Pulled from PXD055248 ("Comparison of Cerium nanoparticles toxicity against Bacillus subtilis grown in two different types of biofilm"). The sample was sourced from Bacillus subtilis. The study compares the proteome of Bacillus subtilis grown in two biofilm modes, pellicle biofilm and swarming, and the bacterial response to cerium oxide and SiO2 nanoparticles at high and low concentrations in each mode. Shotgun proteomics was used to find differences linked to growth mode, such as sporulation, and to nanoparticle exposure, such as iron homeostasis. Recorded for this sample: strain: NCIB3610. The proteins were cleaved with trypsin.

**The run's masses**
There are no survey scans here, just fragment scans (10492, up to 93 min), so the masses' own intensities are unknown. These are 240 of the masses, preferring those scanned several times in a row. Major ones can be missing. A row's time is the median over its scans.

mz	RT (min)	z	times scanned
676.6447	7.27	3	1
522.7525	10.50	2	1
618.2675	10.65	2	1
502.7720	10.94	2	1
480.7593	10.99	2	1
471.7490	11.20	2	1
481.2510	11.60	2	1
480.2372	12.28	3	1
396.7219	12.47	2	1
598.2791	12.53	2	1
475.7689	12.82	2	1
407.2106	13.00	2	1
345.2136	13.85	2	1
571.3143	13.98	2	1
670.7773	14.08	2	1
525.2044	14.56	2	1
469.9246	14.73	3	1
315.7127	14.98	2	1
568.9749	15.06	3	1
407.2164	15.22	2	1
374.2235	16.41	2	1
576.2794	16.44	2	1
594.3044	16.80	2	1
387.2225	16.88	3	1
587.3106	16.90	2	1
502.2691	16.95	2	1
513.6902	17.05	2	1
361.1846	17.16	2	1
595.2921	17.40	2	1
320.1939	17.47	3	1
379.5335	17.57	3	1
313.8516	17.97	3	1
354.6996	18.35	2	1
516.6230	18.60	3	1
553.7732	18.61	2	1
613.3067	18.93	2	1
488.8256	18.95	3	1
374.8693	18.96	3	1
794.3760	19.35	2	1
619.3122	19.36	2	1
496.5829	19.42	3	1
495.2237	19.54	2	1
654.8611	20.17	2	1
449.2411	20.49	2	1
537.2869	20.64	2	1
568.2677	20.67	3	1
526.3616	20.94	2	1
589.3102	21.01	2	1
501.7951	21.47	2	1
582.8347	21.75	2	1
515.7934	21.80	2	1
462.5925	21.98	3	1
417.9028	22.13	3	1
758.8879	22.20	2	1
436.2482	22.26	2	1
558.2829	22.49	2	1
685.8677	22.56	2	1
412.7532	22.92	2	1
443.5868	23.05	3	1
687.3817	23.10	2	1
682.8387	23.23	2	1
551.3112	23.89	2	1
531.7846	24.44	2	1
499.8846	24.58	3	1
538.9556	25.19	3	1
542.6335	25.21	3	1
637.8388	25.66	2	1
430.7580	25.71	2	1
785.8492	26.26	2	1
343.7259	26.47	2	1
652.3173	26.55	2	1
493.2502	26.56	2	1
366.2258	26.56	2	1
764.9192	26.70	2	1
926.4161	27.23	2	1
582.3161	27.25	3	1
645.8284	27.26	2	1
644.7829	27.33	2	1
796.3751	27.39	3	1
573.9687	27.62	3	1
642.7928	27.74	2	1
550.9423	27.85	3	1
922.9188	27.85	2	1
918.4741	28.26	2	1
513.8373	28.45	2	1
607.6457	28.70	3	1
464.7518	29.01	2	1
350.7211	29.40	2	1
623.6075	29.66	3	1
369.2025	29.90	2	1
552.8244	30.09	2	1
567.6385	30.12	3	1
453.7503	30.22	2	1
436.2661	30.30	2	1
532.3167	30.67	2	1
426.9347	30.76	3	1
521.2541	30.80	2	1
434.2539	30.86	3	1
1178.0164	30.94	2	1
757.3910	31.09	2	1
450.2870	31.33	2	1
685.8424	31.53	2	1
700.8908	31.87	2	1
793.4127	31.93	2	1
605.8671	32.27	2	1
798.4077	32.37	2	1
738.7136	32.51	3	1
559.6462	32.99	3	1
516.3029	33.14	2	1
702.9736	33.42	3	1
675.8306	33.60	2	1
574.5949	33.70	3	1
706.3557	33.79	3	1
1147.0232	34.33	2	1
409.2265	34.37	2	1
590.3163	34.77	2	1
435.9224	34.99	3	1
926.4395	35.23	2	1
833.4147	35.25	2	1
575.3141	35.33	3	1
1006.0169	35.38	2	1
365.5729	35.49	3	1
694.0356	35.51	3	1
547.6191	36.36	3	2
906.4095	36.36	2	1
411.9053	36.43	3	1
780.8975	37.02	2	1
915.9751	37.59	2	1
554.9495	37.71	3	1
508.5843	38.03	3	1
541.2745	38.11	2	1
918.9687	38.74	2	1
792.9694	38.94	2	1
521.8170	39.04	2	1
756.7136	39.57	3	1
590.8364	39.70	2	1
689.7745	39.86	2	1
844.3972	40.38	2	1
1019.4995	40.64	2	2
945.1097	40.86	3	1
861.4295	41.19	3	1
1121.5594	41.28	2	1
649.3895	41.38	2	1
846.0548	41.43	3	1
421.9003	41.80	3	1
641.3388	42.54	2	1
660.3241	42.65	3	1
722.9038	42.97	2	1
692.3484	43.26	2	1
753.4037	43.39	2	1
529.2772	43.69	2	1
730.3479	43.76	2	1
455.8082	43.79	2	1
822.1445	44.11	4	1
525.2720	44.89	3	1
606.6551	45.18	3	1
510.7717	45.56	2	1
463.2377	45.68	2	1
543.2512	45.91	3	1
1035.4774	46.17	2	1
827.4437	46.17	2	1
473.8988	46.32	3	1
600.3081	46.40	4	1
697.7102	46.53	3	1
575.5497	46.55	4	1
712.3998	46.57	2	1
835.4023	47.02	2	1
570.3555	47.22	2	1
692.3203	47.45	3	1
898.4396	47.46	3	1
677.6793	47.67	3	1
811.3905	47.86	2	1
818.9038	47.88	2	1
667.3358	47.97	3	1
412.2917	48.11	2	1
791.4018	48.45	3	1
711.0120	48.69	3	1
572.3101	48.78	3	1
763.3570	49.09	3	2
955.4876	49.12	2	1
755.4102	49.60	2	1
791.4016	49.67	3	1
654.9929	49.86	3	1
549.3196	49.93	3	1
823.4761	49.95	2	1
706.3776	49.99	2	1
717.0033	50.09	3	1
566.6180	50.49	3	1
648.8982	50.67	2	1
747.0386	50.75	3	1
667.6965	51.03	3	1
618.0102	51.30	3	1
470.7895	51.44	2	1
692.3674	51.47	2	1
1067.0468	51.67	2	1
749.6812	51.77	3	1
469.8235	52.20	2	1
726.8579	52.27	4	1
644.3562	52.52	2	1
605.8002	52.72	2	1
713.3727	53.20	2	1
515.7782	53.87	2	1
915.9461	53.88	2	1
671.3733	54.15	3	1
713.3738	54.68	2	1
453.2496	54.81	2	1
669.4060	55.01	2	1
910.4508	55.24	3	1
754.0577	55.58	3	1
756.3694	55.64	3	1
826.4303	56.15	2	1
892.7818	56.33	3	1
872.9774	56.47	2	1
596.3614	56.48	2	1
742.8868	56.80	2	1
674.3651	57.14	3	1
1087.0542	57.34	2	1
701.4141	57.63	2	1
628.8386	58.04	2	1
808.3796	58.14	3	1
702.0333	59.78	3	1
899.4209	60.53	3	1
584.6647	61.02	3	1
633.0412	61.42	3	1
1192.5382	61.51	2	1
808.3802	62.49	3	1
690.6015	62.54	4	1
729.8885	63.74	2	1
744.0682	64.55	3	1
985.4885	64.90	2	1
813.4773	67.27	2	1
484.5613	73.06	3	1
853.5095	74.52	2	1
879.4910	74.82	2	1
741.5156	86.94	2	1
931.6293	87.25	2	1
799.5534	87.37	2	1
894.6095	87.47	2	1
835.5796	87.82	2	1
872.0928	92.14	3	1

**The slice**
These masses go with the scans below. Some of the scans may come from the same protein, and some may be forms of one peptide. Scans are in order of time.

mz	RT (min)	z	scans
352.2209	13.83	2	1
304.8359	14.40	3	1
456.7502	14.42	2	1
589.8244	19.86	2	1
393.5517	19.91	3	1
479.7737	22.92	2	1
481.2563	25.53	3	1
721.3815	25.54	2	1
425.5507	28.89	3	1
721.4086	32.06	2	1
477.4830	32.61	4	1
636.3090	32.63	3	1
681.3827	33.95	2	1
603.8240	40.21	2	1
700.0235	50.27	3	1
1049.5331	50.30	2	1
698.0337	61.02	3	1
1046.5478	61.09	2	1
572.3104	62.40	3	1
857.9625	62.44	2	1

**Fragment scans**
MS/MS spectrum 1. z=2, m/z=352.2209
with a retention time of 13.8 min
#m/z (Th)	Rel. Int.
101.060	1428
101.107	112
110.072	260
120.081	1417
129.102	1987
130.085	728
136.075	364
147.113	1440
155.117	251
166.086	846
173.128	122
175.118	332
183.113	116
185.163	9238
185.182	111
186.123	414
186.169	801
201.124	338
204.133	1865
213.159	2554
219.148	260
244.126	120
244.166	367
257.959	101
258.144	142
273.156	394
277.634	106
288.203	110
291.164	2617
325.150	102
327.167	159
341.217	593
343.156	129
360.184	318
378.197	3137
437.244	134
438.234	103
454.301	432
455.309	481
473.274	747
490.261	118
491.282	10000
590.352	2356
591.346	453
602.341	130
Call: LVLSSGK
Estimated confidence: 98%
Annotation: 147.113 -> y1, 204.133 -> y2, 291.164 -> y3, 378.197 -> y4, 491.282 -> y5, 590.352 -> y6, 213.159 -> b2, 129.102 -> y1-H2O, 130.085 -> y1-NH3, 186.123 -> y2-H2O, 273.156 -> y3-H2O, 360.184 -> y4-H2O, 473.274 -> y5-H2O, 185.163 -> a2, 173.128 -> internal-LS-CO, 183.113 -> internal-LS-H2O, 201.124 -> internal-LS, 101.107 -> imm. K, 186.169 -> a2 13C

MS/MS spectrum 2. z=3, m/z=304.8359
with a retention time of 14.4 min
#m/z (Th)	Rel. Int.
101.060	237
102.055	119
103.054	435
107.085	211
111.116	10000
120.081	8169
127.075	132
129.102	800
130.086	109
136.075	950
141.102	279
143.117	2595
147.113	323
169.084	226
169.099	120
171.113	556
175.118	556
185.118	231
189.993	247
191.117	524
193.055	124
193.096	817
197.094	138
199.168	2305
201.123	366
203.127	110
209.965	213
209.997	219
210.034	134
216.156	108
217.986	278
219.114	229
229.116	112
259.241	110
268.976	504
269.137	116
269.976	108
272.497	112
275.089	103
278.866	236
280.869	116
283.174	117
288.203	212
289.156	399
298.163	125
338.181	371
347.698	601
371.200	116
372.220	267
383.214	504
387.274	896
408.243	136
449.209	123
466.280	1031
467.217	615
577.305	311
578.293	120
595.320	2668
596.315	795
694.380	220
Call: FAVEYRK
Estimated confidence: 99%
Annotation: 147.113 -> y1, 466.280 -> y3, 595.320 -> y4, 298.163 -> y4^2, 694.380 -> y5, 347.698 -> y5^2, 383.214 -> y6^2, 219.114 -> b2, 129.102 -> y1-H2O, 130.086 -> y1-NH3, 577.305 -> y4-H2O, 578.293 -> y4-NH3, 289.156 -> y4-H2O^2, 191.117 -> a2, 102.055 -> imm. E, 120.081 -> imm. F, 136.075 -> imm. Y

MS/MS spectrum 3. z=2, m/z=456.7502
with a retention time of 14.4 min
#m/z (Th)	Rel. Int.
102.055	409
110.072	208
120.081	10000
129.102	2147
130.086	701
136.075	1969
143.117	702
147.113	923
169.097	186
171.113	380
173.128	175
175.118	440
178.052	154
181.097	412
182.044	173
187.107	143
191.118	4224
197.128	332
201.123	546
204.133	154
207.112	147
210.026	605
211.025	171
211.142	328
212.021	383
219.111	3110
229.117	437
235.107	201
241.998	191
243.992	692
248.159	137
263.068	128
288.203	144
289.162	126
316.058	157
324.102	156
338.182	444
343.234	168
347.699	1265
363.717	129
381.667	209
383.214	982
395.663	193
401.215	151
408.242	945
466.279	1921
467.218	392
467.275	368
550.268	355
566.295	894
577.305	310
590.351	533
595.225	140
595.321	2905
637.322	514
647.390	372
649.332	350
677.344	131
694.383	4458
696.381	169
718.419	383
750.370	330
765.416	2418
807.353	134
The same neutral mass as scan 2, in a different charge state and at about the same time. Shared peaks include scan 2's b2, y1, y3, y4, y5, y5^2 and y6^2.
Call: FAVEYRK
Estimated confidence: 98%
Annotation: 147.113 -> y1, 466.279 -> y3, 595.321 -> y4, 694.383 -> y5, 347.699 -> y5^2, 765.416 -> y6, 383.214 -> y6^2, 219.111 -> b2, 129.102 -> y1-H2O, 130.086 -> y1-NH3, 577.305 -> y4-H2O, 289.162 -> y4-H2O^2, 191.118 -> a2, 143.117 -> internal-AV-CO, 171.113 -> internal-AV, 201.123 -> internal-VE-CO, 229.117 -> internal-VE, 102.055 -> imm. E, 120.081 -> imm. F, 136.075 -> imm. Y

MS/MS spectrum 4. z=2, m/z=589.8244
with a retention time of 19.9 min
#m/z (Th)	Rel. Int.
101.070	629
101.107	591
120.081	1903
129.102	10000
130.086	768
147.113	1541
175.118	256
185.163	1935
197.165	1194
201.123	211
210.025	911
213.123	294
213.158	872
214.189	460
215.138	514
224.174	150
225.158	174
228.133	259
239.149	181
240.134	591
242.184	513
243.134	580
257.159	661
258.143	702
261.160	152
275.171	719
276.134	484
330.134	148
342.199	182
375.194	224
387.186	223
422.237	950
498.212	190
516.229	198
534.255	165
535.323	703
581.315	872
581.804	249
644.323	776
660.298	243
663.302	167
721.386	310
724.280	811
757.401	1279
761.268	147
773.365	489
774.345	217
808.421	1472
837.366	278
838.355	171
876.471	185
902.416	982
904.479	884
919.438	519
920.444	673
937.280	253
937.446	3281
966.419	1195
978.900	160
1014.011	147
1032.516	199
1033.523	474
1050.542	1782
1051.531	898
Call: KIESGELFQK
Estimated confidence: 99%
Annotation: 147.113 -> y1, 275.171 -> y2, 422.237 -> y3, 535.323 -> y4, 721.386 -> y6, 808.421 -> y7, 937.446 -> y8, 1050.542 -> y9, 242.184 -> b2, 258.143 -> b5^2, 644.323 -> b6, 757.401 -> b7, 904.479 -> b8, 1032.516 -> b9, 129.102 -> y1-H2O, 130.086 -> y1-NH3, 257.159 -> y2-H2O, 919.438 -> y8-H2O, 920.444 -> y8-NH3, 1033.523 -> y9-NH3, 224.174 -> b2-H2O, 225.158 -> b2-NH3, 101.107 -> a1, 214.189 -> a2, 581.315 -> precursor-NH3^2, 215.138 -> internal-IE-CO, 243.134 -> internal-IE, 261.160 -> internal-LF, 276.134 -> internal-FQ, 387.186 -> internal-IESG, 101.070 -> imm. Q, 120.081 -> imm. F

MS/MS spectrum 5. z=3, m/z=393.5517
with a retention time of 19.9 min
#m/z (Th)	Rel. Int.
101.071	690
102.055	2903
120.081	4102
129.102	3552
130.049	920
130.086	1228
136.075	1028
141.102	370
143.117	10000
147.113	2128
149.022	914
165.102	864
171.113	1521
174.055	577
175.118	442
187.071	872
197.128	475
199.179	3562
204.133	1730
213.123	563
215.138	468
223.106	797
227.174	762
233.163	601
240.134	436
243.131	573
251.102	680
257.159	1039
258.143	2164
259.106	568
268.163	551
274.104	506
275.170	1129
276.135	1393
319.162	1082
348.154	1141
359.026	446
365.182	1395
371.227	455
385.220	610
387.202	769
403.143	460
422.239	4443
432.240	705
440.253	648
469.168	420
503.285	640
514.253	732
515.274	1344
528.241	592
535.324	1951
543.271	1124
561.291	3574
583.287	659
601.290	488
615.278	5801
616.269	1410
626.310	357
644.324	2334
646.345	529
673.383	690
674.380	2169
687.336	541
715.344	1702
The same neutral mass as scan 4, in a different charge state and at about the same time. Recurring here: that scan's b5^2, b6, y1, y2, y3 and y4.
Call: KIESGELFQK
Estimated confidence: 98%
Annotation: 147.113 -> y1, 275.170 -> y2, 422.239 -> y3, 535.324 -> y4, 268.163 -> y4^2, 371.227 -> b3, 515.274 -> b5, 258.143 -> b5^2, 644.324 -> b6, 129.102 -> y1-H2O, 130.086 -> y1-NH3, 257.159 -> y2-H2O, 646.345 -> y5-H2O, 440.253 -> b4-H2O, 626.310 -> b6-H2O, 274.104 -> internal-ESG, 403.143 -> internal-ESGE, 101.071 -> imm. Q, 102.055 -> imm. E, 120.081 -> imm. F

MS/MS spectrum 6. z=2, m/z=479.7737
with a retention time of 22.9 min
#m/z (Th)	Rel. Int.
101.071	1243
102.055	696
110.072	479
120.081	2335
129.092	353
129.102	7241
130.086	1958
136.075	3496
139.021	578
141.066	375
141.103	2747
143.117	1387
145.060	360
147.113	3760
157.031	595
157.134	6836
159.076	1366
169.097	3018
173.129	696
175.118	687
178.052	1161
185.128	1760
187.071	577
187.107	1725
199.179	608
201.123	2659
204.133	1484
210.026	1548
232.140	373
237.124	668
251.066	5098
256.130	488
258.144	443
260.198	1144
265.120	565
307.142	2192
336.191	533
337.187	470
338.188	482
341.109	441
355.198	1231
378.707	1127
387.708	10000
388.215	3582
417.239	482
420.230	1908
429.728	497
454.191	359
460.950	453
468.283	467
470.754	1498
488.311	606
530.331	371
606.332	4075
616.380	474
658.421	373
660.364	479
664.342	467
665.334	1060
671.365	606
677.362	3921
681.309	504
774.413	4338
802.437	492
Call: AIPASVIC(cam)K
Estimated confidence: 99%
Annotation: 147.113 -> y1, 307.142 -> y2, 420.230 -> y3, 606.332 -> y5, 677.362 -> y6, 774.413 -> y7, 387.708 -> y7^2, 185.128 -> b2, 129.102 -> y1-H2O, 130.086 -> y1-NH3, 378.707 -> y7-H2O^2, 157.134 -> a2, 141.066 -> internal-AS-H2O, 141.103 -> internal-PA-CO, 159.076 -> internal-AS, 169.097 -> internal-PA, 187.107 -> internal-SV, 256.130 -> internal-PAS, 258.144 -> internal-ASV, 355.198 -> internal-PASV

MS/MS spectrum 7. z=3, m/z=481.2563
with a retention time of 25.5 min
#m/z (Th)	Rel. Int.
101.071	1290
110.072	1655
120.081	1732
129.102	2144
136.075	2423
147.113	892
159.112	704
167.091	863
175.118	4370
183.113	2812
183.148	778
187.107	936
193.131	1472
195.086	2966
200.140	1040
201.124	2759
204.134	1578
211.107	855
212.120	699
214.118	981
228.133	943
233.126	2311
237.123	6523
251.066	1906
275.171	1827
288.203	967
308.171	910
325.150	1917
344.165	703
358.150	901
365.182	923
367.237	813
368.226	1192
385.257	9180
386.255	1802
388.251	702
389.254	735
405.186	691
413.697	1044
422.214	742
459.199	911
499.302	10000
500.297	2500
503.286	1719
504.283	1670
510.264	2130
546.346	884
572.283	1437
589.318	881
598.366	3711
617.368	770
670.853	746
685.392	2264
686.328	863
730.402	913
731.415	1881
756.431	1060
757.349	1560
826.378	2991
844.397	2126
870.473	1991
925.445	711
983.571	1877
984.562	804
Call: TYGHLNASVNPLR
Estimated confidence: 99%
Annotation: 175.118 -> y1, 288.203 -> y2, 385.257 -> y3, 193.131 -> y3^2, 499.302 -> y4, 598.366 -> y5, 685.392 -> y6, 756.431 -> y7, 870.473 -> y8, 983.571 -> y9, 589.318 -> y11^2, 670.853 -> y12^2, 459.199 -> b4, 572.283 -> b5, 686.328 -> b6, 757.349 -> b7, 844.397 -> b8, 368.226 -> y3-NH3, 826.378 -> b8-H2O, 413.697 -> b8-H2O^2, 925.445 -> b9-H2O, 237.123 -> a2, 159.112 -> internal-SV-CO, 167.091 -> internal-GH-CO, 187.107 -> internal-SV, 195.086 -> internal-GH, 200.140 -> internal-LN-CO, 214.118 -> internal-VN, 228.133 -> internal-LN, 308.171 -> internal-GHL, 358.150 -> internal-YGH, 422.214 -> internal-GHLN, 110.072 -> imm. H, 136.075 -> imm. Y

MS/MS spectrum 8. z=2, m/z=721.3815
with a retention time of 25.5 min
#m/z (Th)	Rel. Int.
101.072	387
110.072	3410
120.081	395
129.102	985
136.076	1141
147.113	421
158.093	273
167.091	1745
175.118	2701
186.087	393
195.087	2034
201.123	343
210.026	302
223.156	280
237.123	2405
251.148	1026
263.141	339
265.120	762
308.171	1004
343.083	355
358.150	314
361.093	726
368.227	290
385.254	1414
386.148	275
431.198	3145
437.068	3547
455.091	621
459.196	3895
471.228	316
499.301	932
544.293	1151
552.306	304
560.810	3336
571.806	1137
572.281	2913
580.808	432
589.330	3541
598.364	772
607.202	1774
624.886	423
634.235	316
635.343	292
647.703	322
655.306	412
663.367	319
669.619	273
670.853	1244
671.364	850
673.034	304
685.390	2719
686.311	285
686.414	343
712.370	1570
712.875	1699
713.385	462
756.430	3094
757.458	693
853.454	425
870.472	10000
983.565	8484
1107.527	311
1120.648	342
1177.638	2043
The same neutral mass as scan 7, in a different charge state and at about the same time. Recurring here: scan 7's y4, y5, y6, y7, y8, y9, y11^2 and y12^2.
Call: TYGHLNASVNPLR
Estimated confidence: 99%
Annotation: 175.118 -> y1, 385.254 -> y3, 499.301 -> y4, 598.364 -> y5, 685.390 -> y6, 756.430 -> y7, 870.472 -> y8, 983.565 -> y9, 560.810 -> y10^2, 1177.638 -> y11, 589.330 -> y11^2, 670.853 -> y12^2, 265.120 -> b2, 459.196 -> b4, 572.281 -> b5, 686.311 -> b6, 158.093 -> y1-NH3, 368.227 -> y3-NH3, 853.454 -> y8-NH3, 552.306 -> y10-NH3^2, 580.808 -> y11-NH3^2, 237.123 -> a2, 431.198 -> a4, 712.370 -> precursor-H2O^2, 712.875 -> precursor-NH3^2, 167.091 -> internal-GH-CO, 186.087 -> internal-NA, 195.087 -> internal-GH, 223.156 -> internal-HL-CO, 251.148 -> internal-HL, 308.171 -> internal-GHL, 358.150 -> internal-YGH, 110.072 -> imm. H, 136.076 -> imm. Y

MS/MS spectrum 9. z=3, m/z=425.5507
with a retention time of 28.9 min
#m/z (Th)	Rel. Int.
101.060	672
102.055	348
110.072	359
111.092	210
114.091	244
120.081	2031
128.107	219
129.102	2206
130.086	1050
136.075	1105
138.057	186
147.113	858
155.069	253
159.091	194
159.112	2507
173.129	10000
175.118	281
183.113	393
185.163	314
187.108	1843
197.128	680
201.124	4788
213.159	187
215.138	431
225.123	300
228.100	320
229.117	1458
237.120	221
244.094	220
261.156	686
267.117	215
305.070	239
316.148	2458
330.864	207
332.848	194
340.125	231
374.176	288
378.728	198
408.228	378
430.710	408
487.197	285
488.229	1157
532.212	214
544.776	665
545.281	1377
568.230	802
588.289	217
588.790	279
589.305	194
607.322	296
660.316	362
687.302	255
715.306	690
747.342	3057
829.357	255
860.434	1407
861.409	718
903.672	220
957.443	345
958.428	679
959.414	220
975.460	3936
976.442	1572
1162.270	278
Call: VSIDISDHFNK
Estimated confidence: 99%
Annotation: 147.113 -> y1, 261.156 -> y2, 408.228 -> y3, 545.281 -> y4, 660.316 -> y5, 747.342 -> y6, 374.176 -> y6^2, 860.434 -> y7, 430.710 -> y7^2, 975.460 -> y8, 488.229 -> y8^2, 544.776 -> y9^2, 588.289 -> y10^2, 187.108 -> b2, 129.102 -> y1-H2O, 130.086 -> y1-NH3, 957.443 -> y8-H2O, 958.428 -> y8-NH3, 159.112 -> a2, 173.129 -> internal-SI-CO, 183.113 -> internal-SI-H2O, 201.124 -> internal-SI, 229.117 -> internal-ID, 316.148 -> internal-SID, 340.125 -> internal-SDH, 487.197 -> internal-SDHF, 110.072 -> imm. H, 120.081 -> imm. F, 588.790 -> y10^2 13C

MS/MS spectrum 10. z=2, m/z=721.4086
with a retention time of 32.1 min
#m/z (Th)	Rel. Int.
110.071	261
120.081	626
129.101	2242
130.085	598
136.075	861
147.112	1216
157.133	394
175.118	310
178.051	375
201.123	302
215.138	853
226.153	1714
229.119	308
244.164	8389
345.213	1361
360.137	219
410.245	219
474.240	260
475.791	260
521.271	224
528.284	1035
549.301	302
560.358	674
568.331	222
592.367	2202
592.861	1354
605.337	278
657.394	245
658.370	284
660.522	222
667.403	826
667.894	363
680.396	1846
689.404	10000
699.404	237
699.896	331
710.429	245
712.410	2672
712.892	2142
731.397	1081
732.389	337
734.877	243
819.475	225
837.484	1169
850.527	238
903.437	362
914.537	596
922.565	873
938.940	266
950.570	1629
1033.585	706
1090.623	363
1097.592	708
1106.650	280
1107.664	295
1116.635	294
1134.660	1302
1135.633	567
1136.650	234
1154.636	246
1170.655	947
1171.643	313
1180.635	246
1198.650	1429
Call: EEIRPLVIM(ox)TPK
Estimated confidence: 99%
Annotation: 147.112 -> y1, 244.164 -> y2, 345.213 -> y3, 605.337 -> y5, 914.537 -> y8, 592.367 -> y10^2, 528.284 -> b4, 837.484 -> b7, 950.570 -> b8, 475.791 -> b8^2, 1097.592 -> b9, 549.301 -> b9^2, 1198.650 -> b10, 129.101 -> y1-H2O, 130.085 -> y1-NH3, 226.153 -> y2-H2O, 474.240 -> y4-H2O, 819.475 -> b7-H2O, 410.245 -> b7-H2O^2, 1180.635 -> b10-H2O, 1170.655 -> a10, 689.404 -> precursor-CH4SO^2, 712.410 -> precursor-H2O^2, 712.892 -> precursor-NH3^2

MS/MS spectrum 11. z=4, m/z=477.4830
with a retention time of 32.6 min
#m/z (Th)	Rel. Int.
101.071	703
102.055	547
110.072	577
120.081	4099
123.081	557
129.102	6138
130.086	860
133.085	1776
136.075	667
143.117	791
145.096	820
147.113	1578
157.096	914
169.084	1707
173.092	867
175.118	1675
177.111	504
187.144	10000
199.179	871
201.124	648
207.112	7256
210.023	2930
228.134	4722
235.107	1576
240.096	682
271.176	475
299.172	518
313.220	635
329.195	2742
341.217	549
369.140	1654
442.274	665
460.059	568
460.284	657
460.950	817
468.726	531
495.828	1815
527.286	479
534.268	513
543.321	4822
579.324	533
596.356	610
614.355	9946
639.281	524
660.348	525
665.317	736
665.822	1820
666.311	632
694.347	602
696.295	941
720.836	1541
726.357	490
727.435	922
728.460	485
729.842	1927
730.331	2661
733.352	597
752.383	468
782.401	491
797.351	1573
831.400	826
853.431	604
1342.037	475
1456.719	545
Call: TISFEFDHVHDFKER
Estimated confidence: 99%
Annotation: 175.118 -> y1, 579.324 -> y4, 694.347 -> y5, 831.400 -> y6, 534.268 -> y8^2, 665.317 -> y10^2, 729.842 -> y11^2, 720.836 -> y11-H2O^2, 187.144 -> a2, 102.055 -> imm. E, 110.072 -> imm. H, 120.081 -> imm. F
Apparently also in the isolation window: GGLIATLPGR (2+, m/z 477.79): 228.134 -> b3, 329.195 -> y3, 341.217 -> b4, 442.274 -> y4, 543.321 -> y5, 614.355 -> y6

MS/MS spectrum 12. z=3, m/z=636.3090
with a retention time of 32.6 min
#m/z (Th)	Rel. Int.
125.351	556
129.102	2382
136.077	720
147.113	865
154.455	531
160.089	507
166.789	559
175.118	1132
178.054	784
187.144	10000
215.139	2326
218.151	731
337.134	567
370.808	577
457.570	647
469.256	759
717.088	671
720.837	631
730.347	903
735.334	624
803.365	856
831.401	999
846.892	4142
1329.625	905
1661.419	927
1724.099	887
Call: TISFEFDHVHDFKER
Estimated confidence: 90%
Annotation: 175.118 -> y1, 831.401 -> y6, 1329.625 -> y10, 803.365 -> y12^2, 846.892 -> y13^2, 215.139 -> b2, 720.837 -> y11-H2O^2, 187.144 -> a2

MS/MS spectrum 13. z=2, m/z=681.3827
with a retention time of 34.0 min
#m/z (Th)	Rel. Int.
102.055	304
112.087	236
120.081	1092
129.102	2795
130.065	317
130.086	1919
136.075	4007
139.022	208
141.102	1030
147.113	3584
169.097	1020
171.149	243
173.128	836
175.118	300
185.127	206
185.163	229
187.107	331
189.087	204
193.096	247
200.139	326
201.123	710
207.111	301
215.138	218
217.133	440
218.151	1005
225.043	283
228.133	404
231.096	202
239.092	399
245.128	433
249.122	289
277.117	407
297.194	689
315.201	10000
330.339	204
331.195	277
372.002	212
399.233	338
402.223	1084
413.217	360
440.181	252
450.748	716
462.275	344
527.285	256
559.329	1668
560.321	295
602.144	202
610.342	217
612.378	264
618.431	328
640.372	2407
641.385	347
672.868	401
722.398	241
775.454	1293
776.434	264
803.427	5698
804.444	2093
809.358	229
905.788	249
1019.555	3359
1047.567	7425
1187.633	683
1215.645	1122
Call: RIEQLYPFPAK
Estimated confidence: 99%
Annotation: 147.113 -> y1, 218.151 -> y2, 315.201 -> y3, 462.275 -> y4, 559.329 -> y5, 722.398 -> y6, 399.233 -> b3, 527.285 -> b4, 640.372 -> b5, 803.427 -> b6, 402.223 -> b6^2, 450.748 -> b7^2, 1047.567 -> b8, 1215.645 -> b10, 129.102 -> y1-H2O, 130.086 -> y1-NH3, 200.139 -> y2-H2O, 201.123 -> y2-NH3, 297.194 -> y3-H2O, 1187.633 -> y10-H2O, 612.378 -> a5, 672.868 -> precursor-NH3^2, 141.102 -> internal-PA-CO, 169.097 -> internal-PA, 217.133 -> internal-PF-CO, 245.128 -> internal-PF, 413.217 -> internal-PFPA, 102.055 -> imm. E, 112.087 -> imm. R-NH3, 120.081 -> imm. F, 136.075 -> imm. Y

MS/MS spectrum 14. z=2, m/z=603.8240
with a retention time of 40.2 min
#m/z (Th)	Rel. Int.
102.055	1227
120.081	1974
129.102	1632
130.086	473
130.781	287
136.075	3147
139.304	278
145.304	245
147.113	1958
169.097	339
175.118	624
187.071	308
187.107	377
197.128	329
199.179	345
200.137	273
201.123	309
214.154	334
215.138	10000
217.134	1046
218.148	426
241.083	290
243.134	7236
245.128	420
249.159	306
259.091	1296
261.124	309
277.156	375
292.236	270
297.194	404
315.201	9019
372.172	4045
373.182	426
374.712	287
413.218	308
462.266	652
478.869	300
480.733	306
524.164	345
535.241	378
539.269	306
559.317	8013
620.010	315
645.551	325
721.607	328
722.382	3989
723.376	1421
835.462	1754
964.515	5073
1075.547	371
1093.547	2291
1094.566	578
Compared with scan 13, the neutral mass is about 155.12 Da lighter. The peaks in common include scan 13's y1, y2, y3, y4, y5 and y6. Shifted by that mass: that scan's b4 to 372.172 (b3 here).
Call: IEQ(deam)LYPFPAK
Estimated confidence: 99%
Annotation: 147.113 -> y1, 218.148 -> y2, 315.201 -> y3, 462.266 -> y4, 559.317 -> y5, 722.382 -> y6, 835.462 -> y7, 964.515 -> y8, 1093.547 -> y9, 243.134 -> b2, 372.172 -> b3, 129.102 -> y1-H2O, 130.086 -> y1-NH3, 200.137 -> y2-H2O, 201.123 -> y2-NH3, 1075.547 -> y9-H2O, 215.138 -> a2, 169.097 -> internal-PA, 217.134 -> internal-PF-CO, 245.128 -> internal-PF, 259.091 -> internal-EQ(deam), 413.218 -> internal-PFPA, 102.055 -> imm. E, 120.081 -> imm. F, 136.075 -> imm. Y

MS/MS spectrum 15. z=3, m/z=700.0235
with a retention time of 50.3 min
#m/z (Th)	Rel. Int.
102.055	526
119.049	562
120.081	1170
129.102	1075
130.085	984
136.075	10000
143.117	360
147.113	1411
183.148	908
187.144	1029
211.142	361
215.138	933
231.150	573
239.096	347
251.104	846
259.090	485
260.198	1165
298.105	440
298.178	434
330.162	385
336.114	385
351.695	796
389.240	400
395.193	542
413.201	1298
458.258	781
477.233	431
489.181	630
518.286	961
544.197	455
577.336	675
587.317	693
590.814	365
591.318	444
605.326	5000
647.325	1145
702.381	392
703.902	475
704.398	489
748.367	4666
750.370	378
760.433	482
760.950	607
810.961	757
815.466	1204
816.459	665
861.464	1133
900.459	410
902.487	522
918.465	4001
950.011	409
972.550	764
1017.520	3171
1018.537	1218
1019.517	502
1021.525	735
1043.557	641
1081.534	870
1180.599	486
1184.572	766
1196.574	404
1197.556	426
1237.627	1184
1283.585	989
Call: KSELFPLSDYGLTEEEIK
Estimated confidence: 99%
Annotation: 147.113 -> y1, 260.198 -> y2, 389.240 -> y3, 518.286 -> y4, 647.325 -> y5, 748.367 -> y6, 861.464 -> y7, 918.465 -> y8, 1081.534 -> y9, 1196.574 -> y10, 1283.585 -> y11, 458.258 -> b4, 605.326 -> b5, 702.381 -> b6, 351.695 -> b6^2, 815.466 -> b7, 902.487 -> b8, 1017.520 -> b9, 1180.599 -> b10, 1237.627 -> b11, 129.102 -> y1-H2O, 130.085 -> y1-NH3, 900.459 -> y8-H2O, 587.317 -> b5-H2O, 577.336 -> a5, 187.144 -> internal-LT-CO, 215.138 -> internal-LT, 259.090 -> internal-EE, 298.178 -> internal-PLS, 413.201 -> internal-PLSD, 477.233 -> internal-SELF, 489.181 -> internal-TEEE, 102.055 -> imm. E, 120.081 -> imm. F, 136.075 -> imm. Y

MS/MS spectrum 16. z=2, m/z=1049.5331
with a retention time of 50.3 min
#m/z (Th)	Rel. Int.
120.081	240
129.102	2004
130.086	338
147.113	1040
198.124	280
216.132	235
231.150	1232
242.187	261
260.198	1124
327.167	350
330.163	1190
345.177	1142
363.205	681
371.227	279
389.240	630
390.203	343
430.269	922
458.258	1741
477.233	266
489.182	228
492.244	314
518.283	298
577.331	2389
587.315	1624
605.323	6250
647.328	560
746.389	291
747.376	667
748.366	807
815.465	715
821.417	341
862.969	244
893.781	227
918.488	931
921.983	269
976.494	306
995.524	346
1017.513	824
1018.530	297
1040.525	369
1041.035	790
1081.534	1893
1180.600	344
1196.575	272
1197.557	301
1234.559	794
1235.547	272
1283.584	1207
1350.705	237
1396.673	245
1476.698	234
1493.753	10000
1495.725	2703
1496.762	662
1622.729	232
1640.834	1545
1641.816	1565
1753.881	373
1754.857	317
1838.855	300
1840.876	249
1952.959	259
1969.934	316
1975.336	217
Same neutral mass as scan 15, at another charge and at about the same time. Shared peaks include scan 15's y2, y3, y4, y5, y6, y9, y10 and y11.
Call: KSELFPLSDYGLTEEEIK
Estimated confidence: 99%
Annotation: 147.113 -> y1, 260.198 -> y2, 389.240 -> y3, 518.283 -> y4, 647.328 -> y5, 748.366 -> y6, 918.488 -> y8, 1081.534 -> y9, 1196.575 -> y10, 1283.584 -> y11, 1396.673 -> y12, 1493.753 -> y13, 747.376 -> y13^2, 1640.834 -> y14, 1753.881 -> y15, 1969.934 -> y17, 216.132 -> b2, 345.177 -> b3, 458.258 -> b4, 605.323 -> b5, 815.465 -> b7, 1017.513 -> b9, 1180.600 -> b10, 1350.705 -> b12, 1838.855 -> b16, 976.494 -> b17^2, 129.102 -> y1-H2O, 130.086 -> y1-NH3, 242.187 -> y2-H2O, 371.227 -> y3-H2O, 1476.698 -> y13-NH3, 1952.959 -> y17-NH3, 198.124 -> b2-H2O, 327.167 -> b3-H2O, 587.315 -> b5-H2O, 430.269 -> a4, 577.331 -> a5, 1040.525 -> precursor-H2O^2, 1041.035 -> precursor-NH3^2, 390.203 -> internal-ELF, 477.233 -> internal-SELF, 489.182 -> internal-TEEE, 120.081 -> imm. F

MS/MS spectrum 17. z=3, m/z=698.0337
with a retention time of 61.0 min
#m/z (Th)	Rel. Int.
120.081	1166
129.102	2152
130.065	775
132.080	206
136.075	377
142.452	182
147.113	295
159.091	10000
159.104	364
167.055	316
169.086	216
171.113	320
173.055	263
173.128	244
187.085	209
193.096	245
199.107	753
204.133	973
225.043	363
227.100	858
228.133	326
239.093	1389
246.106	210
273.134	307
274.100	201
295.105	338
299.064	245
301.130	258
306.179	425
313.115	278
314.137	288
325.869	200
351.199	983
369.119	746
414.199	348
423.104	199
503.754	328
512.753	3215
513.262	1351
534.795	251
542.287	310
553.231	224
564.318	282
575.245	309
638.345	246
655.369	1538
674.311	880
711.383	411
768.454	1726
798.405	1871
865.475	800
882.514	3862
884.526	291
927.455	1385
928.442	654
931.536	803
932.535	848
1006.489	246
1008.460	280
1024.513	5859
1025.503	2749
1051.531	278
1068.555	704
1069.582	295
Call: KLNGELINWPESFNVFGK
Estimated confidence: 99%
Annotation: 147.113 -> y1, 204.133 -> y2, 351.199 -> y3, 564.318 -> y5, 711.383 -> y6, 798.405 -> y7, 927.455 -> y8, 1024.513 -> y9, 512.753 -> y9^2, 542.287 -> b5, 655.369 -> b6, 768.454 -> b7, 882.514 -> b8, 534.795 -> b9^2, 129.102 -> y1-H2O, 1006.489 -> y9-H2O, 503.754 -> y9-H2O^2, 638.345 -> b6-NH3, 865.475 -> b8-NH3, 199.107 -> internal-PE-CO, 227.100 -> internal-PE, 228.133 -> internal-LN, 273.134 -> internal-NW-CO, 301.130 -> internal-NW, 414.199 -> internal-LNGE, 575.245 -> internal-PESFN, 674.311 -> internal-PESFNV, 120.081 -> imm. F, 159.091 -> imm. W

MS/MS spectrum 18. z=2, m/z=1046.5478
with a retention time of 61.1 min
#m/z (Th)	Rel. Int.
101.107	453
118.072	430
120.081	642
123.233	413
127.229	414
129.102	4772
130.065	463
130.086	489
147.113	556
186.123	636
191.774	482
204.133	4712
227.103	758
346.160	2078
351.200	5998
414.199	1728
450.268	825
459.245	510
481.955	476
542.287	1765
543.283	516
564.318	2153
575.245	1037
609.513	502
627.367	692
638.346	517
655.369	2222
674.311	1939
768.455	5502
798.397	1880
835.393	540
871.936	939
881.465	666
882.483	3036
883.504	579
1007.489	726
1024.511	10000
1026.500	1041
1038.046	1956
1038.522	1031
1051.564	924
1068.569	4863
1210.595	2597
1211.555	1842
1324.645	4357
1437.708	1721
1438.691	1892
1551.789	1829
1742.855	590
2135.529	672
Same neutral mass as scan 17, in a different charge state and at about the same time. Shared peaks include that scan's b6, b7, y1, y2, y3, y5, y7 and y9.
Call: KLNGELINWPESFNVFGK
Estimated confidence: 99%
Annotation: 147.113 -> y1, 204.133 -> y2, 351.200 -> y3, 450.268 -> y4, 564.318 -> y5, 798.397 -> y7, 1024.511 -> y9, 1210.595 -> y10, 1324.645 -> y11, 1437.708 -> y12, 542.287 -> b5, 655.369 -> b6, 768.455 -> b7, 882.483 -> b8, 1068.569 -> b9, 129.102 -> y1-H2O, 130.086 -> y1-NH3, 186.123 -> y2-H2O, 1007.489 -> y9-NH3, 638.346 -> b6-NH3, 1051.564 -> b9-NH3, 101.107 -> a1, 1038.046 -> precursor-NH3^2, 227.103 -> internal-PE, 414.199 -> internal-LNGE, 575.245 -> internal-PESFN, 674.311 -> internal-PESFNV, 120.081 -> imm. F

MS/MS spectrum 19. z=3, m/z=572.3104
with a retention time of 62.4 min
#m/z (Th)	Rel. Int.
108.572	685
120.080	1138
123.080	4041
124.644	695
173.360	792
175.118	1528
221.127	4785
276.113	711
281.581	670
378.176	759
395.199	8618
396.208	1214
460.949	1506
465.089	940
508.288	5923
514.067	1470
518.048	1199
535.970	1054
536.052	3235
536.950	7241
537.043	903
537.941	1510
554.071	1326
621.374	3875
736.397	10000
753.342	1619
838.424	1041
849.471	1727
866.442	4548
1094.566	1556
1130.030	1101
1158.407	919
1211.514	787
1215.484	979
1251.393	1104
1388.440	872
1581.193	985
Call: TFNKDFLIDLIGYR
Estimated confidence: 99%
Annotation: 175.118 -> y1, 395.199 -> y3, 508.288 -> y4, 621.374 -> y5, 736.397 -> y6, 849.471 -> y7, 753.342 -> b6, 866.442 -> b7, 1094.566 -> b9, 378.176 -> y3-NH3, 221.127 -> a2, 120.080 -> imm. F

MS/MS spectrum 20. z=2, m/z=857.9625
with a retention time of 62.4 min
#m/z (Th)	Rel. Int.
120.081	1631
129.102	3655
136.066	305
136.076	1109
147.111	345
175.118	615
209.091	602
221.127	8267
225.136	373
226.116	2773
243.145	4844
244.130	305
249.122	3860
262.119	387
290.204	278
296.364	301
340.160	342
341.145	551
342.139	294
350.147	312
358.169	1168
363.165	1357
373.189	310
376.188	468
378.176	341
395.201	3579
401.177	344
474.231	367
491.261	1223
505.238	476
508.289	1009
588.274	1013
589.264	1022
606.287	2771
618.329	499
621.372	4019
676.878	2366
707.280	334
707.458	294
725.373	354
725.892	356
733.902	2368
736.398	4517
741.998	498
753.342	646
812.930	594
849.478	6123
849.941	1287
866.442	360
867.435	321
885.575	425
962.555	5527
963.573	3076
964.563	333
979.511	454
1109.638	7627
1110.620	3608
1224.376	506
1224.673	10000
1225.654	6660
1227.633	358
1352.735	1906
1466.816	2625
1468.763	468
Same neutral mass as scan 19, in a different charge state and at about the same time. Shared peaks include that scan's b6, b7, y1, y3, y4, y5, y6 and y7.
Call: TFNKDFLIDLIGYR
Estimated confidence: 99%
Annotation: 175.118 -> y1, 395.201 -> y3, 508.289 -> y4, 621.372 -> y5, 736.398 -> y6, 849.478 -> y7, 962.555 -> y8, 1109.638 -> y9, 1224.673 -> y10, 1352.735 -> y11, 676.878 -> y11^2, 1466.816 -> y12, 733.902 -> y12^2, 249.122 -> b2, 363.165 -> b3, 491.261 -> b4, 606.287 -> b5, 753.342 -> b6, 866.442 -> b7, 979.511 -> b8, 378.176 -> y3-NH3, 474.231 -> b4-NH3, 588.274 -> b5-H2O, 589.264 -> b5-NH3, 221.127 -> a2, 243.145 -> internal-NK, 244.130 -> internal-KD, 262.119 -> internal-FN, 358.169 -> internal-NKD, 376.188 -> internal-DFL, 505.238 -> internal-FNKD, 120.081 -> imm. F, 136.076 -> imm. Y

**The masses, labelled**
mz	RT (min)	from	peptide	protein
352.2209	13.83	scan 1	LVLSSGK	odhA (or a close relative)
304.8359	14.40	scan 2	FAVEYRK	odhA
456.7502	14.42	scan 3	FAVEYRK	odhA
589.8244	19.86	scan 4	KIESGELFQK	odhA
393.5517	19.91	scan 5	KIESGELFQK	odhA
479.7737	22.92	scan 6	AIPASVIC(cam)K	odhA
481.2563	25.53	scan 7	TYGHLNASVNPLR	odhA
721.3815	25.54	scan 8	TYGHLNASVNPLR	odhA
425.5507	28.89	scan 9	VSIDISDHFNK	odhA
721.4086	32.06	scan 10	EEIRPLVIM(ox)TPK	odhA
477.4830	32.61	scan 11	TISFEFDHVHDFKER	odhA
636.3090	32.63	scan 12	TISFEFDHVHDFKER	odhA
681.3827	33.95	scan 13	RIEQLYPFPAK	odhA
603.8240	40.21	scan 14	IEQ(deam)LYPFPAK	odhA
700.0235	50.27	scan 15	KSELFPLSDYGLTEEEIK	odhA
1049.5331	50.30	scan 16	KSELFPLSDYGLTEEEIK	odhA
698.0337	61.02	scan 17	KLNGELINWPESFNVFGK	odhA
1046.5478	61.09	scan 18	KLNGELINWPESFNVFGK	odhA
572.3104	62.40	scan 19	TFNKDFLIDLIGYR	odhA
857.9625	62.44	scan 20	TFNKDFLIDLIGYR	odhA

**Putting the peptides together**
- Scans 1, 2, 3, 4, 5, 6, 7, 8, 9, 10, 11, 12, 13, 14, 15, 16, 17, 18, 19 and 20: 13 peptides of 2-oxoglutarate dehydrogenase E1 component (odhA, P23129). These scans cover residues 87-99, 104-130, 153-167, 173-182, 441-461, 560-577, 775-786, 825-842 and 854-864 of its 944 residues. 1 of the peptides could also come from a close relative.